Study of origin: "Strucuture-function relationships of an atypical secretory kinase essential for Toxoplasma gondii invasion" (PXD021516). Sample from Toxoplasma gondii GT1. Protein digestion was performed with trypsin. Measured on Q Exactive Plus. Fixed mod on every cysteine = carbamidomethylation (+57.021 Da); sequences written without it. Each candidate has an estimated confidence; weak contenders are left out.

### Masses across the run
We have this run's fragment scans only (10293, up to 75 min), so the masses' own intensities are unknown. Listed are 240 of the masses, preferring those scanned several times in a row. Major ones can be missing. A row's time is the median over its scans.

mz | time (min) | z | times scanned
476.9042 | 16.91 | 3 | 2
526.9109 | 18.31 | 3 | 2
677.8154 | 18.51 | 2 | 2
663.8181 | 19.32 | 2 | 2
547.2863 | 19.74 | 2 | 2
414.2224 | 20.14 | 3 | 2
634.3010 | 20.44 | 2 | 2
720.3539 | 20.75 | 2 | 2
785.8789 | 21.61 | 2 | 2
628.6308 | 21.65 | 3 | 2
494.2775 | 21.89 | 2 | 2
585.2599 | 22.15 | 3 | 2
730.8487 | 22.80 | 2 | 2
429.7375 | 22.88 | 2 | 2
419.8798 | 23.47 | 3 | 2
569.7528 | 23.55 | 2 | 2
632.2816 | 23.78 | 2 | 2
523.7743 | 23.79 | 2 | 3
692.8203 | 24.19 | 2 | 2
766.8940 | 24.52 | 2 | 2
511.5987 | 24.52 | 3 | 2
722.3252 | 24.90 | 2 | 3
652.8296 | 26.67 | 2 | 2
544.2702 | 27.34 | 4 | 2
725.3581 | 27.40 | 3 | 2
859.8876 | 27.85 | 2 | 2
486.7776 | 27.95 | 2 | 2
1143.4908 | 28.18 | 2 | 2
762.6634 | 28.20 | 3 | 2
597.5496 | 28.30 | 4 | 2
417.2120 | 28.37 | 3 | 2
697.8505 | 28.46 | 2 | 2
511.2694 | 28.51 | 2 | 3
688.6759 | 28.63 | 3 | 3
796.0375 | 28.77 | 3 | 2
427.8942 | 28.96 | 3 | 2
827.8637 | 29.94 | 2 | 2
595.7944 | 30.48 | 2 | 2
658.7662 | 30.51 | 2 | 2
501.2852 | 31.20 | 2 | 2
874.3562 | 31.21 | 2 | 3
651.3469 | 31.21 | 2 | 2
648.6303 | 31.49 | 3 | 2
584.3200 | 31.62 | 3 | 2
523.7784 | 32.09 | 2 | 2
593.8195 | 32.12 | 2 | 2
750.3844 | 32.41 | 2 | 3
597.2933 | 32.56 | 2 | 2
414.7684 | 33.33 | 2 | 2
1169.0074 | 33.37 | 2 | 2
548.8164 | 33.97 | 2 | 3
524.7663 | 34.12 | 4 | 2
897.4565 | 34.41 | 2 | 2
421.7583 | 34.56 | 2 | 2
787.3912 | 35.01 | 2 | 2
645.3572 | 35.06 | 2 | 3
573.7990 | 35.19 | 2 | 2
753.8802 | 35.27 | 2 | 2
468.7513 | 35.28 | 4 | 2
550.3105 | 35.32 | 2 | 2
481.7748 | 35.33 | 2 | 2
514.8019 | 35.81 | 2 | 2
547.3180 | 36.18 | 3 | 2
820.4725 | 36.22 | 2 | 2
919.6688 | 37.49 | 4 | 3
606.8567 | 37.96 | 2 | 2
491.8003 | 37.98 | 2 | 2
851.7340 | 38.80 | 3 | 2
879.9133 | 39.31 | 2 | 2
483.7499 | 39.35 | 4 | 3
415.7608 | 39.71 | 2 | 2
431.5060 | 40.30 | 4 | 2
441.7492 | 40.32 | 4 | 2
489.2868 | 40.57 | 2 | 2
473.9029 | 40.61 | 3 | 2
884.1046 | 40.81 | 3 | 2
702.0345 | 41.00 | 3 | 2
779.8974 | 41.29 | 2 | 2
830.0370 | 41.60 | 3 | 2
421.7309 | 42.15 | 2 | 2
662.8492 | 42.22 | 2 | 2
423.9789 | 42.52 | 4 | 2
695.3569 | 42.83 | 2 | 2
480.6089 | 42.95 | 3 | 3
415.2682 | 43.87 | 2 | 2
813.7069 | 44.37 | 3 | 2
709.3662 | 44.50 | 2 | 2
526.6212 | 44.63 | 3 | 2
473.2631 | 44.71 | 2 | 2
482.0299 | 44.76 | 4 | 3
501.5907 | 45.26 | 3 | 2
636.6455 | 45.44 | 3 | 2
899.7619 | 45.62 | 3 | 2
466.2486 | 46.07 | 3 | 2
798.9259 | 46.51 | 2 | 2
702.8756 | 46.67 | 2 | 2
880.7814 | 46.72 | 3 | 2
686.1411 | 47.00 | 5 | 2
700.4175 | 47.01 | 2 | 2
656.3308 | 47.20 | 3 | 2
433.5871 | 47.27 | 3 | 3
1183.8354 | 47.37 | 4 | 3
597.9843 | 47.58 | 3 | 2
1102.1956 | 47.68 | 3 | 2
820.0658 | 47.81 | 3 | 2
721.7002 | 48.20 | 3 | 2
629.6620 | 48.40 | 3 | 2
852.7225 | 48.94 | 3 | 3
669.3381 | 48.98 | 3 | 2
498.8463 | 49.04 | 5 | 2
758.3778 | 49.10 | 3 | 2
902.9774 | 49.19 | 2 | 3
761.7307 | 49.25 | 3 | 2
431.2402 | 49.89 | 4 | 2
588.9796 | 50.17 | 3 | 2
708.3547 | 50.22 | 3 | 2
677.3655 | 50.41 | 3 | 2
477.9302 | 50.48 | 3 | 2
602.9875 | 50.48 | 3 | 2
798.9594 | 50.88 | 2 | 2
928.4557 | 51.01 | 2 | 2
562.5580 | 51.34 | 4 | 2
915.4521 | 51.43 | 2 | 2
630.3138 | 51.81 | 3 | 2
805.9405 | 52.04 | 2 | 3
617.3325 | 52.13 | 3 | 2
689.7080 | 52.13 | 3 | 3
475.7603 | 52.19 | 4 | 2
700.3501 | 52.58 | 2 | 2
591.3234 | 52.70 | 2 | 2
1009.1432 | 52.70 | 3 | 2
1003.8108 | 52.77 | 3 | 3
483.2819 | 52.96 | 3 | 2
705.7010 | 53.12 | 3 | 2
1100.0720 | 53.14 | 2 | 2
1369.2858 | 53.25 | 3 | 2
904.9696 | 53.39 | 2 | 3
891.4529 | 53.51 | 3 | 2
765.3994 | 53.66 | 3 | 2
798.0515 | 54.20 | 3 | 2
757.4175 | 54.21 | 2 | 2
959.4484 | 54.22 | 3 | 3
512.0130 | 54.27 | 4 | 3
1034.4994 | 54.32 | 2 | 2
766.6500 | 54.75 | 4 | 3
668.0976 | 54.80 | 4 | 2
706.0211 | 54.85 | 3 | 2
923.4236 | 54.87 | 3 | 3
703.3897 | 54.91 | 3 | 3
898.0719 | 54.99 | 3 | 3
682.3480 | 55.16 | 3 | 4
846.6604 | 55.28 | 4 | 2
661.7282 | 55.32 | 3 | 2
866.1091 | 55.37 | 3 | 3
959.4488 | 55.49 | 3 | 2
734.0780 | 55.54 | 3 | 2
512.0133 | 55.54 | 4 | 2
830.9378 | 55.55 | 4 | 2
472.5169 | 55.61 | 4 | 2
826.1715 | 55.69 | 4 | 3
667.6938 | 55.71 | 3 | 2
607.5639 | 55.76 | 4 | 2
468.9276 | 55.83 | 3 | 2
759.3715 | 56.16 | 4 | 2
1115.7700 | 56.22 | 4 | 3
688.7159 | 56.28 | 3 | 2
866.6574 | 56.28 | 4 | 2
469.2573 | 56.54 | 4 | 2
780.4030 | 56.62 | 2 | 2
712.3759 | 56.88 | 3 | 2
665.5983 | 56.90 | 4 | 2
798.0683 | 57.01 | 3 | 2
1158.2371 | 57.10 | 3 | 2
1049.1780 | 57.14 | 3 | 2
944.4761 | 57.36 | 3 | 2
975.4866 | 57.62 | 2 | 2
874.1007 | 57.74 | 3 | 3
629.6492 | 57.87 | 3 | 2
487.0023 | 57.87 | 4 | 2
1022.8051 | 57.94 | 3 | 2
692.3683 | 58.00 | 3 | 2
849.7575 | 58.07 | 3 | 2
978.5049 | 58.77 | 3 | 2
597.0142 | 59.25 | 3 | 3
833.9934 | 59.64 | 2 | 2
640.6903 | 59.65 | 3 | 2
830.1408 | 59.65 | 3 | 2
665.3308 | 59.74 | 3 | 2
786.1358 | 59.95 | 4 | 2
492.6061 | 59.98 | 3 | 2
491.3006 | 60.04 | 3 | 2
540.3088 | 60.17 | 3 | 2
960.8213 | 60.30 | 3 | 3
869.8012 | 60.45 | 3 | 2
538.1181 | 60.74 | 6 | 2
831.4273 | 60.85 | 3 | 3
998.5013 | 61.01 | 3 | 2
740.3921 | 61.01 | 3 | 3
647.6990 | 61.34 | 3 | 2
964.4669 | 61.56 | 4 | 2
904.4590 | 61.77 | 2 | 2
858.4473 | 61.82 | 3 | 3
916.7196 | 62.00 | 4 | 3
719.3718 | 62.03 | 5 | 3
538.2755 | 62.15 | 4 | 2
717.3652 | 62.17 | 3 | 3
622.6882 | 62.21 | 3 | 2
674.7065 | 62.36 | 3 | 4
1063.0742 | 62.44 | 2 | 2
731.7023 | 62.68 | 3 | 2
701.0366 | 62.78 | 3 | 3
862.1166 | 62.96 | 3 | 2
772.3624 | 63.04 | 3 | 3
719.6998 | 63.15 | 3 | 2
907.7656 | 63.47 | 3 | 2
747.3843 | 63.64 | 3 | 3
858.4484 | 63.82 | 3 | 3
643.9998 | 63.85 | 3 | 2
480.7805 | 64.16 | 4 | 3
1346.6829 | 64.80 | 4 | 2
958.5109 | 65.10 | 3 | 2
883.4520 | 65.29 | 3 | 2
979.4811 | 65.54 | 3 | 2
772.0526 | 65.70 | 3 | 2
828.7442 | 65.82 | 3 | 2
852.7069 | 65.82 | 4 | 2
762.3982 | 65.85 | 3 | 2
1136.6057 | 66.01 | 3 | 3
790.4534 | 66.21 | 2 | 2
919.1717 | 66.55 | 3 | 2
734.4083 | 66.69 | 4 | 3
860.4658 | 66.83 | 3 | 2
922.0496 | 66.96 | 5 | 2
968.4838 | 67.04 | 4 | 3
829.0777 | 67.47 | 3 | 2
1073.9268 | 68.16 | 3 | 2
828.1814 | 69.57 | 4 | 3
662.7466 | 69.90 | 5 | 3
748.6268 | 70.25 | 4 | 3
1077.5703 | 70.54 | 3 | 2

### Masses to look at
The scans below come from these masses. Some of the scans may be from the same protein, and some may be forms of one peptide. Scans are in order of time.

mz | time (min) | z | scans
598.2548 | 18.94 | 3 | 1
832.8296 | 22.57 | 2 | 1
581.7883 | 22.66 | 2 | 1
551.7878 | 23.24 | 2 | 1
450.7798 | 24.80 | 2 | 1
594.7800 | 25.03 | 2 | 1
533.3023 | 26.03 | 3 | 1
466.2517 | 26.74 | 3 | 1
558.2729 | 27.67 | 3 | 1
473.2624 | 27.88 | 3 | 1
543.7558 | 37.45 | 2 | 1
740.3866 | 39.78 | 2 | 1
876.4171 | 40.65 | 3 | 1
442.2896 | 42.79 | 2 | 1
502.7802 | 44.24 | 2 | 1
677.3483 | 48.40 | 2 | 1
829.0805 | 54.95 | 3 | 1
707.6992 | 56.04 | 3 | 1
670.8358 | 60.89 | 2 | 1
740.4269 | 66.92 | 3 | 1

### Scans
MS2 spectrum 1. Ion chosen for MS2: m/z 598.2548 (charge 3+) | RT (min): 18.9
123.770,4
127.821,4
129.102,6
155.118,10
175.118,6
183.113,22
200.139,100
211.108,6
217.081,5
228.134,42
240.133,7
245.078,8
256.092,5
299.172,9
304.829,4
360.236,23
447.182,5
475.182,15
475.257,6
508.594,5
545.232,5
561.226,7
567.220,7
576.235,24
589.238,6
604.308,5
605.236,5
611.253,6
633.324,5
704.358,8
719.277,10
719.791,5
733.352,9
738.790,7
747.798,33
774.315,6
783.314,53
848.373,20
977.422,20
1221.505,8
ID: NLAGSEDEEDEEDGRK
Match probability: 99%
Fragment assignments: y1-H2O 129.102 | a2 200.139 | b2-NH3 211.108 | int SE 217.081 | b2 228.134 | int ED 245.078 | b3 299.172 | y3 360.236 | y4 475.257 | y5 604.308 | y10(2+) 611.253 | y12(2+) 719.277 | y6 733.352 | y13-H2O(2+) 738.790 | y13(2+) 747.798 | y14-H2O(2+) 774.315 | y14(2+) 783.314 | y7 848.373 | y8 977.422 | y10 1221.505

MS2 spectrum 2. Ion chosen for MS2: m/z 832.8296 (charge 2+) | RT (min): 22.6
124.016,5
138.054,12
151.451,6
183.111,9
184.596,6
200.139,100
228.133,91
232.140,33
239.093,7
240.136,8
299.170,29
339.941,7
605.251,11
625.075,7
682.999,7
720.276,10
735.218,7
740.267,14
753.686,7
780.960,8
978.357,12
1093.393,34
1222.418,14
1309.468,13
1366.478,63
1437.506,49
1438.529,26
Compared with scan 1, this peptide measures about 128.10 Da lighter. Shared peaks include scan 1's b2 and b3. Moved by the same mass: scan 1's y3 to 232.140 (y2 here), y6 to 605.251 (y5 here), y7 to 720.276 (y6 here), y10 to 1093.393 (y9 here).
ID: NLAGSEDEEDEEDGR
Match probability: 99%
Fragment assignments: a2 200.139 | b2 228.133 | y2 232.140 | b3 299.170 | y5 605.251 | y6 720.276 | y8 978.357 | y9 1093.393 | y10 1222.418 | y11 1309.468 | y12 1366.478 | y13 1437.506

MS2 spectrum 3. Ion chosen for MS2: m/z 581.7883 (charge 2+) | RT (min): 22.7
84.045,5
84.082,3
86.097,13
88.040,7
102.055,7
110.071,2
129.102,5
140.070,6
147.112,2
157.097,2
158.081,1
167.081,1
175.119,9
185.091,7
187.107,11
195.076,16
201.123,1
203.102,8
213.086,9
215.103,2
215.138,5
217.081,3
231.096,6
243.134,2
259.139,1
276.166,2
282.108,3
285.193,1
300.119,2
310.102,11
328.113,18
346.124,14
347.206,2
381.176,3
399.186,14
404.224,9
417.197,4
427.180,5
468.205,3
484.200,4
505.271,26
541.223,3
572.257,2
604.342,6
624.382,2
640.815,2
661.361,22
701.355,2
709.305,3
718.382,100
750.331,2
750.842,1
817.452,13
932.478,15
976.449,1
ID: ETDVGGVTGATR
Match probability: 99%
Fragment assignments: imm(E-H2O) 84.045 | imm(D) 88.040 | a1 102.055 | int VG-CO 129.102 | int VG 157.097 | y1 175.119 | int DV-CO 187.107 | int VT 201.123 | a2 203.102 | b2-H2O 213.086 | int DV 215.103 | int TD 217.081 | b2 231.096 | y2-NH3 259.139 | y2 276.166 | b3-H2O 328.113 | b3 346.124 | y3 347.206 | y4 404.224 | b4-H2O 427.180 | b5-H2O 484.200 | y5 505.271 | b6-H2O 541.223 | y6 604.342 | y7 661.361 | y8-NH3 701.355 | y8 718.382 | y9 817.452 | y10 932.478

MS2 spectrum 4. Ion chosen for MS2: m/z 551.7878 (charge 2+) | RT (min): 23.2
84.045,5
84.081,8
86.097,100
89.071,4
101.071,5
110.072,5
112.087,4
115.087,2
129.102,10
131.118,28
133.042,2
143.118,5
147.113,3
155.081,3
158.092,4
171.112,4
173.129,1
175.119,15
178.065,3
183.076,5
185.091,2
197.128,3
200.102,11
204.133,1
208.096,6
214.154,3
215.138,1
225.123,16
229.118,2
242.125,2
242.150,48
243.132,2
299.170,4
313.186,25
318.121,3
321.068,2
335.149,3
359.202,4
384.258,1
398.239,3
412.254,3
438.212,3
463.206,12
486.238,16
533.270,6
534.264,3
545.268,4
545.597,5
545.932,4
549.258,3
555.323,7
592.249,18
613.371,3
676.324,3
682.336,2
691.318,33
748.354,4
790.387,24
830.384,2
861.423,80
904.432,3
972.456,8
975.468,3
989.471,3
ID: IQAVVEQCR
Match probability: 99%
Fragment assignments: imm(E-H2O) 84.045 | imm(L/I) 86.097 | imm(Q) 101.071 | imm(R-NH3) 112.087 | imm(C(cam)) 133.042 | int AV-CO 143.118 | y1-NH3 158.092 | int AV 171.112 | y1 175.119 | int QA 200.102 | a2 214.154 | b2-NH3 225.123 | int VE 229.118 | b2 242.150 | int QAV 299.170 | b3 313.186 | y2-NH3 318.121 | y2 335.149 | a4 384.258 | int QAVV 398.239 | b4 412.254 | y3 463.206 | y8-H2O(2+) 486.238 | y4 592.249 | y5 691.318 | y6 790.387 | y7 861.423 | y8-NH3 972.456

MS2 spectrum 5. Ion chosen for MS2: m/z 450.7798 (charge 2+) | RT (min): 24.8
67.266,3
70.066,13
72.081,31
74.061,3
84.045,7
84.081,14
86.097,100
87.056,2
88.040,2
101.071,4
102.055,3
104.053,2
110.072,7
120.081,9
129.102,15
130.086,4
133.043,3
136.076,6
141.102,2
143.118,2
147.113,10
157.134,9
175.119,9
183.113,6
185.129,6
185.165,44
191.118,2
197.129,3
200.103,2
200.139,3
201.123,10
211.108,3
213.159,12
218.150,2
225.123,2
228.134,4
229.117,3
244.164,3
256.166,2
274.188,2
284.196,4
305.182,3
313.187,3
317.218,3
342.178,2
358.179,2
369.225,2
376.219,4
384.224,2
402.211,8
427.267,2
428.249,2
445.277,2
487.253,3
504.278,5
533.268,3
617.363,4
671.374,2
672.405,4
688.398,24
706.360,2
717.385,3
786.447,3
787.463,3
ID: LVAIQASAK
Match probability: 99%
Fragment assignments: imm(V) 72.081 | imm(Q-NH3) 84.045 | imm(K-NH3) 84.081 | imm(L/I) 86.097 | imm(Q) 101.071 | y1-H2O 129.102 | y1-NH3 130.086 | y1 147.113 | int AI-CO 157.134 | int AI 185.129 | a2 185.165 | int QA 200.103 | y2-H2O 200.139 | y2-NH3 201.123 | b2 213.159 | y2 218.150 | b3 284.196 | y3 305.182 | int AIQ 313.187 | y4 376.219 | int AIQA 384.224 | y5-NH3 487.253 | y5 504.278 | y6 617.363 | y7-NH3 671.374 | y7 688.398 | y8 787.463

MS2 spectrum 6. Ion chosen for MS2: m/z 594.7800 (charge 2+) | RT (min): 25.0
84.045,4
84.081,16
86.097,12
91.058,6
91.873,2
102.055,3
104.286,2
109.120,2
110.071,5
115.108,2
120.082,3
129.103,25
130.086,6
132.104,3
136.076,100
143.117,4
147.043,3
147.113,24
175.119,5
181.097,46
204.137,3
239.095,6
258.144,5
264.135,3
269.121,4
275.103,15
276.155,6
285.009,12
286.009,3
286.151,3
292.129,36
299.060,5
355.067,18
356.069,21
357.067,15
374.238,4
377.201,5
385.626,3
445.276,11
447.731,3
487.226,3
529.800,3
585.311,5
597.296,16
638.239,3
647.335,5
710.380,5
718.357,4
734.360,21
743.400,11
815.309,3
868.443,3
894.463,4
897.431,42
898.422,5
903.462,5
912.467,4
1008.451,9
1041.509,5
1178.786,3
ID: YQYSSDANIK
Match probability: 99%
Fragment assignments: imm(Q-NH3) 84.045 | imm(K-NH3) 84.081 | imm(L/I) 86.097 | y1-H2O 129.103 | y1-NH3 130.086 | imm(Y) 136.076 | y1 147.113 | a2 264.135 | b2-NH3 275.103 | b2 292.129 | y3 374.238 | y4 445.276 | y6 647.335 | y7 734.360 | y8 897.431

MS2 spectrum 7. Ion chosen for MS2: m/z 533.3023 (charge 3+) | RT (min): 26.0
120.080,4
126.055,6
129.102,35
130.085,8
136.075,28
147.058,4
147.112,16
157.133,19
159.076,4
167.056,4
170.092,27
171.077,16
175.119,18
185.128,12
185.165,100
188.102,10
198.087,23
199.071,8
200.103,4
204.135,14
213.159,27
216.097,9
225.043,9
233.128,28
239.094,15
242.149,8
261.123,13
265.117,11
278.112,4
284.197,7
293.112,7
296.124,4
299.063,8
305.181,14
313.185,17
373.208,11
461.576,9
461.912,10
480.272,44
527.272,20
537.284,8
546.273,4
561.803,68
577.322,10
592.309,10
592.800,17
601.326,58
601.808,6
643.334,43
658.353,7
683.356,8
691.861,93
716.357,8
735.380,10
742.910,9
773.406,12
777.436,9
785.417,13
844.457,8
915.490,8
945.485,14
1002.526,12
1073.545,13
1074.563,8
Relative to scan 5, this peptide measures about 697.34 Da heavier. Shared peaks include scan 5's b2, b3 and y1. Shifted by that mass: that scan's y2 to 915.490 (y9 here), y3 to 1002.526 (y10 here), y4 to 1073.545 (y11 here).
ID: LVAIQASAKDPAQTGK
Match probability: 99%
Fragment assignments: y1-H2O 129.102 | y1-NH3 130.085 | y1 147.112 | a2 185.165 | y2 204.135 | b2 213.159 | b3 284.197 | y3 305.181 | int AIQ 313.185 | y11(2+) 537.284 | y12-H2O(2+) 592.309 | y12-NH3(2+) 592.800 | y6 601.326 | y7 716.357 | y15(2+) 742.910 | y8 844.457 | y9 915.490 | y10 1002.526 | y11 1073.545

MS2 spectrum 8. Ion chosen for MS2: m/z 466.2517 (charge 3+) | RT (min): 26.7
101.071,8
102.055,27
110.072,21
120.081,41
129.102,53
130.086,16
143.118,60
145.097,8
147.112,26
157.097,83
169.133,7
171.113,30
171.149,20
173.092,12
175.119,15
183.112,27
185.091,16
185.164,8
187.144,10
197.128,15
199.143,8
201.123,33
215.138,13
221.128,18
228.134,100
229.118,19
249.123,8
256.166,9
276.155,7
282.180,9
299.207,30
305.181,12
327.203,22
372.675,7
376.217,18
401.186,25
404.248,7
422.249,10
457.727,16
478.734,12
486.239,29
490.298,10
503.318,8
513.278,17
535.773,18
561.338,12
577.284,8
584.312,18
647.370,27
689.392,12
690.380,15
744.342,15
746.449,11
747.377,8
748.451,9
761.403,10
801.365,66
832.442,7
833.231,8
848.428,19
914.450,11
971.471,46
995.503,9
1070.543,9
ID: VGAVVGLGCAHAGTK
Match probability: 99%
Fragment assignments: imm(H) 110.072 | a2 129.102 | y1-NH3 130.086 | int AV-CO 143.118 | y1 147.112 | b2 157.097 | int AV 171.113 | int VV-CO 171.149 | int VV 199.143 | b3 228.134 | int VVG 256.166 | a4 299.207 | y3 305.181 | b4 327.203 | y7(2+) 372.675 | y4 376.217 | y8(2+) 401.186 | y9(2+) 457.727 | y10(2+) 486.239 | y5 513.278 | y11(2+) 535.773 | y6 584.312 | y7 744.342 | y8 801.365 | y9 914.450 | y10 971.471 | y11 1070.543

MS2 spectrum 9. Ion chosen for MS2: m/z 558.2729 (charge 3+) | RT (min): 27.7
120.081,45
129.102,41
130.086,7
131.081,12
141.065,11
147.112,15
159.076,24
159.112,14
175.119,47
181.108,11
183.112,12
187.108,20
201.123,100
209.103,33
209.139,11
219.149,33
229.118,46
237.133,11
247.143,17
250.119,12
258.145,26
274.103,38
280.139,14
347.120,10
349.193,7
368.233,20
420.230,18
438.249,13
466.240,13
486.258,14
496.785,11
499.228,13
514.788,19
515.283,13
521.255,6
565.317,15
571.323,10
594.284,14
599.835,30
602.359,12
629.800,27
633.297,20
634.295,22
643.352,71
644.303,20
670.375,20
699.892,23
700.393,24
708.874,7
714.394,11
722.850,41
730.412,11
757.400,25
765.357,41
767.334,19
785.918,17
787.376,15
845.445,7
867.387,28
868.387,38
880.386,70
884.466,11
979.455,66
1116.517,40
ID: VESVAAHVDSNNFQR
Match probability: 99%
Fragment assignments: imm(F) 120.081 | y1 175.119 | a2 201.123 | b2 229.118 | int SVA 258.145 | int AAH 280.139 | b5 486.258 | y10(2+) 594.284 | y11(2+) 629.800 | y13(2+) 722.850 | y6 765.357 | y14(2+) 787.376 | y7 880.386 | y8 979.455 | y9 1116.517

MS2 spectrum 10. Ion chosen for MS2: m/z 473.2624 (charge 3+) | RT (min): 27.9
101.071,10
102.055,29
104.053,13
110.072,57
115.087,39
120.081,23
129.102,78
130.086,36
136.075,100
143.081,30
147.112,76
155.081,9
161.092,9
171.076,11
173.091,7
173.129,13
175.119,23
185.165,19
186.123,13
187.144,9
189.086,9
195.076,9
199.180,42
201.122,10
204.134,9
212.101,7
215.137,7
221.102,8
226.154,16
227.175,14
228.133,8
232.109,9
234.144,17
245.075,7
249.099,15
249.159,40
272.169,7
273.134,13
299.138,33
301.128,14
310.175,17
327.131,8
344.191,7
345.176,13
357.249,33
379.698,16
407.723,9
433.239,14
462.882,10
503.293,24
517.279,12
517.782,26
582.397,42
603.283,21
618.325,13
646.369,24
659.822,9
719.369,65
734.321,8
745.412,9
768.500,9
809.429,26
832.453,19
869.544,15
ID: AATSSMTSVPKPLK
Match probability: 90%
Fragment assignments: imm(M) 104.053 | a2 115.087 | y1-H2O 129.102 | y1-NH3 130.086 | b2 143.081 | y1 147.112 | y3 357.249 | y5 582.397 | y7 768.500 | y8 869.544

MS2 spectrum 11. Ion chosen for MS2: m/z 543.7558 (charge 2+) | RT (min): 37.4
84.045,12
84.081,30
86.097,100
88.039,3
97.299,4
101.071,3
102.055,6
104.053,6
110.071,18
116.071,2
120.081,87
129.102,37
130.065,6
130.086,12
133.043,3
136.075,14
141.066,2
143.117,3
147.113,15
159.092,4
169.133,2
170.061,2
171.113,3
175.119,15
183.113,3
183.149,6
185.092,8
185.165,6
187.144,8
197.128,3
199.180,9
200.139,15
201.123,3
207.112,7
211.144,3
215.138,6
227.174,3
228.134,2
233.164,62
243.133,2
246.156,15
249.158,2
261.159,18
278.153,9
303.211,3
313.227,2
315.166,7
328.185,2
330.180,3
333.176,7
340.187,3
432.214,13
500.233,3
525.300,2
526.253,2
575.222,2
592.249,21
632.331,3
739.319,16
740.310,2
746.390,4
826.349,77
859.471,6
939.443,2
ID: FLSFCGEAR
Match probability: 99%
Fragment assignments: imm(E-H2O) 84.045 | imm(L/I) 86.097 | imm(E) 102.055 | imm(F) 120.081 | imm(C(cam)) 133.043 | y1 175.119 | int LS-H2O 183.113 | int LS 201.123 | a2 233.164 | y2 246.156 | b2 261.159 | b3-H2O 330.180 | y4 432.214 | y5-NH3 575.222 | y5 592.249 | y6 739.319 | y7 826.349

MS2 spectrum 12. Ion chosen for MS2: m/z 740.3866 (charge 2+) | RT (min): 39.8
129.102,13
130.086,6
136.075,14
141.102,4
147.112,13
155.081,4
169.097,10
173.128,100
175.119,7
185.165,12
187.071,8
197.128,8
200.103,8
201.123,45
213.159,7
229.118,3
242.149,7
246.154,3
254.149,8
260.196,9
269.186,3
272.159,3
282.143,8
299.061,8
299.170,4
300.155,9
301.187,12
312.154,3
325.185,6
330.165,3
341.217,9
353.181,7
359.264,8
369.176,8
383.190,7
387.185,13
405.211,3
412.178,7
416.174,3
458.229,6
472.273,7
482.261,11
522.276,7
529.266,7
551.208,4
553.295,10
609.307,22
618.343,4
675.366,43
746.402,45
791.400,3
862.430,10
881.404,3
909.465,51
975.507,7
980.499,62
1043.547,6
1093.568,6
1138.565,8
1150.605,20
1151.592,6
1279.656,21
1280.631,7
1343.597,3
ID: TVEGLAYAGSGDVLK
Match probability: 99%
Fragment assignments: y1-H2O 129.102 | y1-NH3 130.086 | imm(Y) 136.075 | y1 147.112 | a2 173.128 | int VL-CO 185.165 | int EG 187.071 | b2 201.123 | int VL 213.159 | int VE 229.118 | int GLA 242.149 | y2 260.196 | int EGL-H2O 282.143 | int EGL 300.155 | b3-H2O 312.154 | b3 330.165 | y3 359.264 | b4-H2O 369.176 | b4 387.185 | int GLAY 405.211 | b5-H2O 482.261 | b6-H2O 553.295 | y6 618.343 | y7 675.366 | y8 746.402 | b9 862.430 | y9 909.465 | y10 980.499 | y12 1150.605 | y13 1279.656

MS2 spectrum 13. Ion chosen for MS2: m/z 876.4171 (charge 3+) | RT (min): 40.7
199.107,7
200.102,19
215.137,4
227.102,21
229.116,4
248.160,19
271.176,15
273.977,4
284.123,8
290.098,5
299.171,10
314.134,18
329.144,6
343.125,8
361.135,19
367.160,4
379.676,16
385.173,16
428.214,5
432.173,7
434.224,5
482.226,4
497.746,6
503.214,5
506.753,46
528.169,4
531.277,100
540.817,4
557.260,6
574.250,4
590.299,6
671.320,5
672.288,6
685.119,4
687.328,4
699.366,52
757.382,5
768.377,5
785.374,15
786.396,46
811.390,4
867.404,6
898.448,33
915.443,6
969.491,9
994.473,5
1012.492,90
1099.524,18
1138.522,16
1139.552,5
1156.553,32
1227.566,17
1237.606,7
ID: AGAVEEDLLASSDAAAGSPESPAPGETK
Match probability: 99%
Fragment assignments: int PE-CO 199.107 | b3 200.102 | int PE 227.102 | int VE 229.116 | y2 248.160 | a4 271.176 | int PGE 284.123 | int SSD 290.098 | b4 299.171 | int SPE 314.134 | int DAAA 329.144 | int ASSD 361.135 | int ESPA 385.173 | b5 428.214 | y4 434.224 | int PESPA 482.226 | y10-H2O(2+) 497.746 | y10(2+) 506.753 | y5 531.277 | b6 557.260 | b7 672.288 | y7 699.366 | y8-H2O 768.377 | b8 785.374 | y8 786.396 | b9 898.448 | y9 915.443 | b10 969.491 | y10-H2O 994.473 | y10 1012.492 | y11 1099.524 | y12-H2O 1138.522 | y12 1156.553 | y13 1227.566

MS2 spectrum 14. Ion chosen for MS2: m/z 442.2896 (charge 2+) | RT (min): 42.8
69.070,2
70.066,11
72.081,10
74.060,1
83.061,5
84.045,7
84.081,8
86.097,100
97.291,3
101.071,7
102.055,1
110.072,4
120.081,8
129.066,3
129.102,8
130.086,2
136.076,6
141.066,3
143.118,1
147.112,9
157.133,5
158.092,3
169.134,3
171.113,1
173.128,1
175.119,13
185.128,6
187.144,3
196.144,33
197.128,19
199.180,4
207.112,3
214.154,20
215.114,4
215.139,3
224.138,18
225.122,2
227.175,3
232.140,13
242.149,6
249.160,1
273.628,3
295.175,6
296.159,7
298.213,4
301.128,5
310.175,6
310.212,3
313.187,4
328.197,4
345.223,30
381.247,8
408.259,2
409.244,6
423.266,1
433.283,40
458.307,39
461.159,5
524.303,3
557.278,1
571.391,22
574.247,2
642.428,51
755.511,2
ID: QLALLLGR
Match probability: 99%
Fragment assignments: imm(Q-NH3) 84.045 | imm(L/I) 86.097 | a1 101.071 | int LG-CO 143.118 | int LA-CO 157.133 | y1-NH3 158.092 | int LG 171.113 | y1 175.119 | int LA 185.128 | int LL-CO 199.180 | a2 214.154 | y2-NH3 215.114 | b2-H2O 224.138 | b2-NH3 225.122 | int LL 227.175 | y2 232.140 | b2 242.149 | b3-H2O 295.175 | b3-NH3 296.159 | int LAL 298.213 | b3 313.187 | y3-NH3 328.197 | y3 345.223 | b4-H2O 408.259 | b4-NH3 409.244 | parent-H2O(2+) 433.283 | y4 458.307 | y5 571.391 | y6 642.428 | y7 755.511

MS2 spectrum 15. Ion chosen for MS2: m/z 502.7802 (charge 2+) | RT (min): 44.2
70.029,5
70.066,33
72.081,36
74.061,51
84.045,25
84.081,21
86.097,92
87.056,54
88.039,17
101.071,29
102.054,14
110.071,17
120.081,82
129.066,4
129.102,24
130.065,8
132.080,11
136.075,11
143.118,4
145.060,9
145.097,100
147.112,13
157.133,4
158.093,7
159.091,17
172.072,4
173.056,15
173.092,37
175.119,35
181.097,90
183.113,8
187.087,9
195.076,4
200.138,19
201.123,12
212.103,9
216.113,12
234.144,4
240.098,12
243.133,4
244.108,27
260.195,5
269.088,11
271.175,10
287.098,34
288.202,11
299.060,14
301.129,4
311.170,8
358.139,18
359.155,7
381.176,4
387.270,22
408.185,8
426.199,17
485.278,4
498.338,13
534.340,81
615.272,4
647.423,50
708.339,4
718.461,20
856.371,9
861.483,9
ID: DGNALFVIR
Match probability: 99%
Fragment assignments: imm(V) 72.081 | imm(L/I) 86.097 | imm(N) 87.056 | a1 88.039 | imm(F) 120.081 | a2 145.060 | y1-NH3 158.093 | int GN 172.072 | b2 173.056 | y1 175.119 | b3-H2O 269.088 | y2-NH3 271.175 | b3 287.098 | y2 288.202 | b4 358.139 | y3 387.270 | y4 534.340 | y5 647.423 | y6 718.461

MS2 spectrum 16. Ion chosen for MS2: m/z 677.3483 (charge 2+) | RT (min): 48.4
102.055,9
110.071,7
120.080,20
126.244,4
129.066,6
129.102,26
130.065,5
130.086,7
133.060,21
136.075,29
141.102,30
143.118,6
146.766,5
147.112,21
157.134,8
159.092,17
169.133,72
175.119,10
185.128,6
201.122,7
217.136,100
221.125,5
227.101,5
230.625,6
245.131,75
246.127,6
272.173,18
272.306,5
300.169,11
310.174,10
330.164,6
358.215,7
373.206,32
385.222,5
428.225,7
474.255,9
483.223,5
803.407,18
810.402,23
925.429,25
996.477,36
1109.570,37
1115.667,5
ID: LMLADGGSWLYK
Match probability: 99%
Fragment assignments: y1-H2O 129.102 | y1-NH3 130.086 | imm(Y) 136.075 | y1 147.112 | int LA-CO 157.134 | imm(W) 159.092 | int LA 185.128 | a2 217.136 | b2 245.131 | int WL-CO 272.173 | int WL 300.169 | y2 310.174 | b3 358.215 | y7 810.402 | y8 925.429 | y9 996.477 | y10 1109.570

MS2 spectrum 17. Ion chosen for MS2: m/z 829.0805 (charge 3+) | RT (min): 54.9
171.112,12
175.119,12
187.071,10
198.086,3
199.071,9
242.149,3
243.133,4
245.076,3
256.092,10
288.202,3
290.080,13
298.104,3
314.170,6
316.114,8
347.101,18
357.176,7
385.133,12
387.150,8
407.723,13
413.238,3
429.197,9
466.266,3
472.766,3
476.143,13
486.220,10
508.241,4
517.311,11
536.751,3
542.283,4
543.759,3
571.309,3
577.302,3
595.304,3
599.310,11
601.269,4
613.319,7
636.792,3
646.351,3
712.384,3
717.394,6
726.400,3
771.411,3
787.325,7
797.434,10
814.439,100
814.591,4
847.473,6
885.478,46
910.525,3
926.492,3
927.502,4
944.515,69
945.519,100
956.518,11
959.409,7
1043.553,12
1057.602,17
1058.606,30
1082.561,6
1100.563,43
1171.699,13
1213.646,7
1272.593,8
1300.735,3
ID: DACEPTLTALEALGSAAPAETQLR
Match probability: 99%
Fragment assignments: y1 175.119 | b2 187.071 | int LE 243.133 | y2 288.202 | int CE 290.080 | int ALE 314.170 | b3 347.101 | y7(2+) 407.723 | int PTLT 413.238 | b4 476.143 | y4 517.311 | y5 646.351 | y6 717.394 | b7 787.325 | y7 814.439 | y8 885.478 | y9 956.518 | b9 959.409 | y10 1043.553 | y11-H2O 1082.561 | y11 1100.563 | y12 1213.646
Probably mixed in: AVADEILPPSFLLDR (2+), giving b2 171.112 | b3 242.149 | b4 357.176 | b5 486.220 | b7 712.384 | y8 944.515 | y9 1057.602

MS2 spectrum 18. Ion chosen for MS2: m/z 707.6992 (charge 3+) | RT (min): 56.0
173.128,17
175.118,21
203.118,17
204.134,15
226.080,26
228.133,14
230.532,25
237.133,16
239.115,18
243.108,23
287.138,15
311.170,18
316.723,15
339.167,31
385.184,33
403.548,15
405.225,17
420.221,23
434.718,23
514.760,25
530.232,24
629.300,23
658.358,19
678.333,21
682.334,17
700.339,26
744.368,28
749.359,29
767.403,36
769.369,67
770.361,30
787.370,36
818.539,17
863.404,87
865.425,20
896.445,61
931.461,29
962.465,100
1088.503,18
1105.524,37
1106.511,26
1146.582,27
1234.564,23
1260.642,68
ID: QNLASTFVNALVNAGACKDK
Match probability: 90%
Fragment assignments: b2-NH3 226.080 | b2 243.108 | b3-NH3 339.167 | y6 678.333 | b7-H2O 744.368 | y7 749.359 | y8 863.404 | y18-NH3(2+) 931.461 | y9 962.465 | y11 1146.582 | y12 1260.642

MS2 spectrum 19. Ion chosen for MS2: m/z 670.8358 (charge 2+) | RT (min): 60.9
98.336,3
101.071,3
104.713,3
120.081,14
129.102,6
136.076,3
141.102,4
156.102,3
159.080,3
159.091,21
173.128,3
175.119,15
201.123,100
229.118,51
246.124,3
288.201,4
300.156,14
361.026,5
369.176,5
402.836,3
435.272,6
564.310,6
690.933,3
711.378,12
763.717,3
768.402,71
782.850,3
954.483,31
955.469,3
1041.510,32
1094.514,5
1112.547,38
ID: DIASWGFEFLR
Match probability: 99%
Fragment assignments: imm(F) 120.081 | imm(W) 159.091 | y1 175.119 | a2 201.123 | b2 229.118 | y2 288.201 | b3 300.156 | b4-H2O 369.176 | y3 435.272 | y4 564.310 | y5 711.378 | y6 768.402 | y7 954.483 | y8 1041.510 | y9 1112.547

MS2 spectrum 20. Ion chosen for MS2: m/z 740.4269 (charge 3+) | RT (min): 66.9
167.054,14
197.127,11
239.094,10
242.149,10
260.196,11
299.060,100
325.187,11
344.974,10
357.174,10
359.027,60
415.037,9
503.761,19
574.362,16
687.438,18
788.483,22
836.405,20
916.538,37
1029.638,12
ID: LQDPEPGVVALALQTLSVQLK
Match probability: 90%
Fragment assignments: b2 242.149 | y2 260.196 | b3 357.174 | y5 574.362 | y6 687.438 | y7 788.483 | b8 836.405 | y8 916.538 | y9 1029.638

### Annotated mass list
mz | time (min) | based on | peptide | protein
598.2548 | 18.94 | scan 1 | NLAGSEDEEDEEDGRK | Proteasome 26S regulatory subunit (S7W860)
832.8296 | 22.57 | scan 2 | NLAGSEDEEDEEDGR | Proteasome 26S regulatory subunit (S7W860)
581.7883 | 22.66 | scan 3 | ETDVGGVTGATR | Proteasome 26S regulatory subunit (S7W860)
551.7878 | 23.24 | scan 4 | IQAVVEQCR | Proteasome 26S regulatory subunit (S7W860)
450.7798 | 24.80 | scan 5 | LVAIQASAK | Proteasome 26S regulatory subunit (S7W860)
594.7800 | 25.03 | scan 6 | YQYSSDANIK | Proteasome 26S regulatory subunit (S7W860)
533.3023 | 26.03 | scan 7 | LVAIQASAKDPAQTGK | Proteasome 26S regulatory subunit (S7W860)
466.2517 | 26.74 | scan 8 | VGAVVGLGCAHAGTK | Proteasome 26S regulatory subunit (S7W860)
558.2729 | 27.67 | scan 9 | VESVAAHVDSNNFQR | Proteasome 26S regulatory subunit (S7W860)
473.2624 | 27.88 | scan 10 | AATSSMTSVPKPLK | Proteasome 26S regulatory subunit (S7W860)
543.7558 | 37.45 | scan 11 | FLSFCGEAR | Proteasome 26S regulatory subunit (S7W860)
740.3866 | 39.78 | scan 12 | TVEGLAYAGSGDVLK | Proteasome 26S regulatory subunit (S7W860)
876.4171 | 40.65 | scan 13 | AGAVEEDLLASSDAAAGSPESPAPGETK | Proteasome 26S regulatory subunit (S7W860)
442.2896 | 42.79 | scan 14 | QLALLLGR | Proteasome 26S regulatory subunit (S7W860)
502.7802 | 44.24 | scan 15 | DGNALFVIR | Proteasome 26S regulatory subunit (S7W860)
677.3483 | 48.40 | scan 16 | LMLADGGSWLYK | Proteasome 26S regulatory subunit (S7W860)
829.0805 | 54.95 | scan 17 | DACEPTLTALEALGSAAPAETQLR | Proteasome 26S regulatory subunit (S7W860)
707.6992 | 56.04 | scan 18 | QNLASTFVNALVNAGACKDK | Proteasome 26S regulatory subunit (S7W860)
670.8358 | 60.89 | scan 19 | DIASWGFEFLR | Proteasome 26S regulatory subunit (S7W860)
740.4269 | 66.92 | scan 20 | LQDPEPGVVALALQTLSVQLK | Proteasome 26S regulatory subunit (S7W860)

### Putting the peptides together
- Scans 1, 2, 3, 4, 5, 6, 7, 8, 9, 10, 11, 12, 13, 14, 15, 16, 17, 18, 19 and 20: 20 peptides of Proteasome 26S regulatory subunit (TGGT1_313410, S7W860). These scans cover residues 9-24, 59-93, 148-158, 178-205, 270-284, 340-348, 358-365, 431-462, 493-502, 546-560, 640-663, 674-688, 692-700, 751-762, 765-780 and 888-896 of its 1091 residues.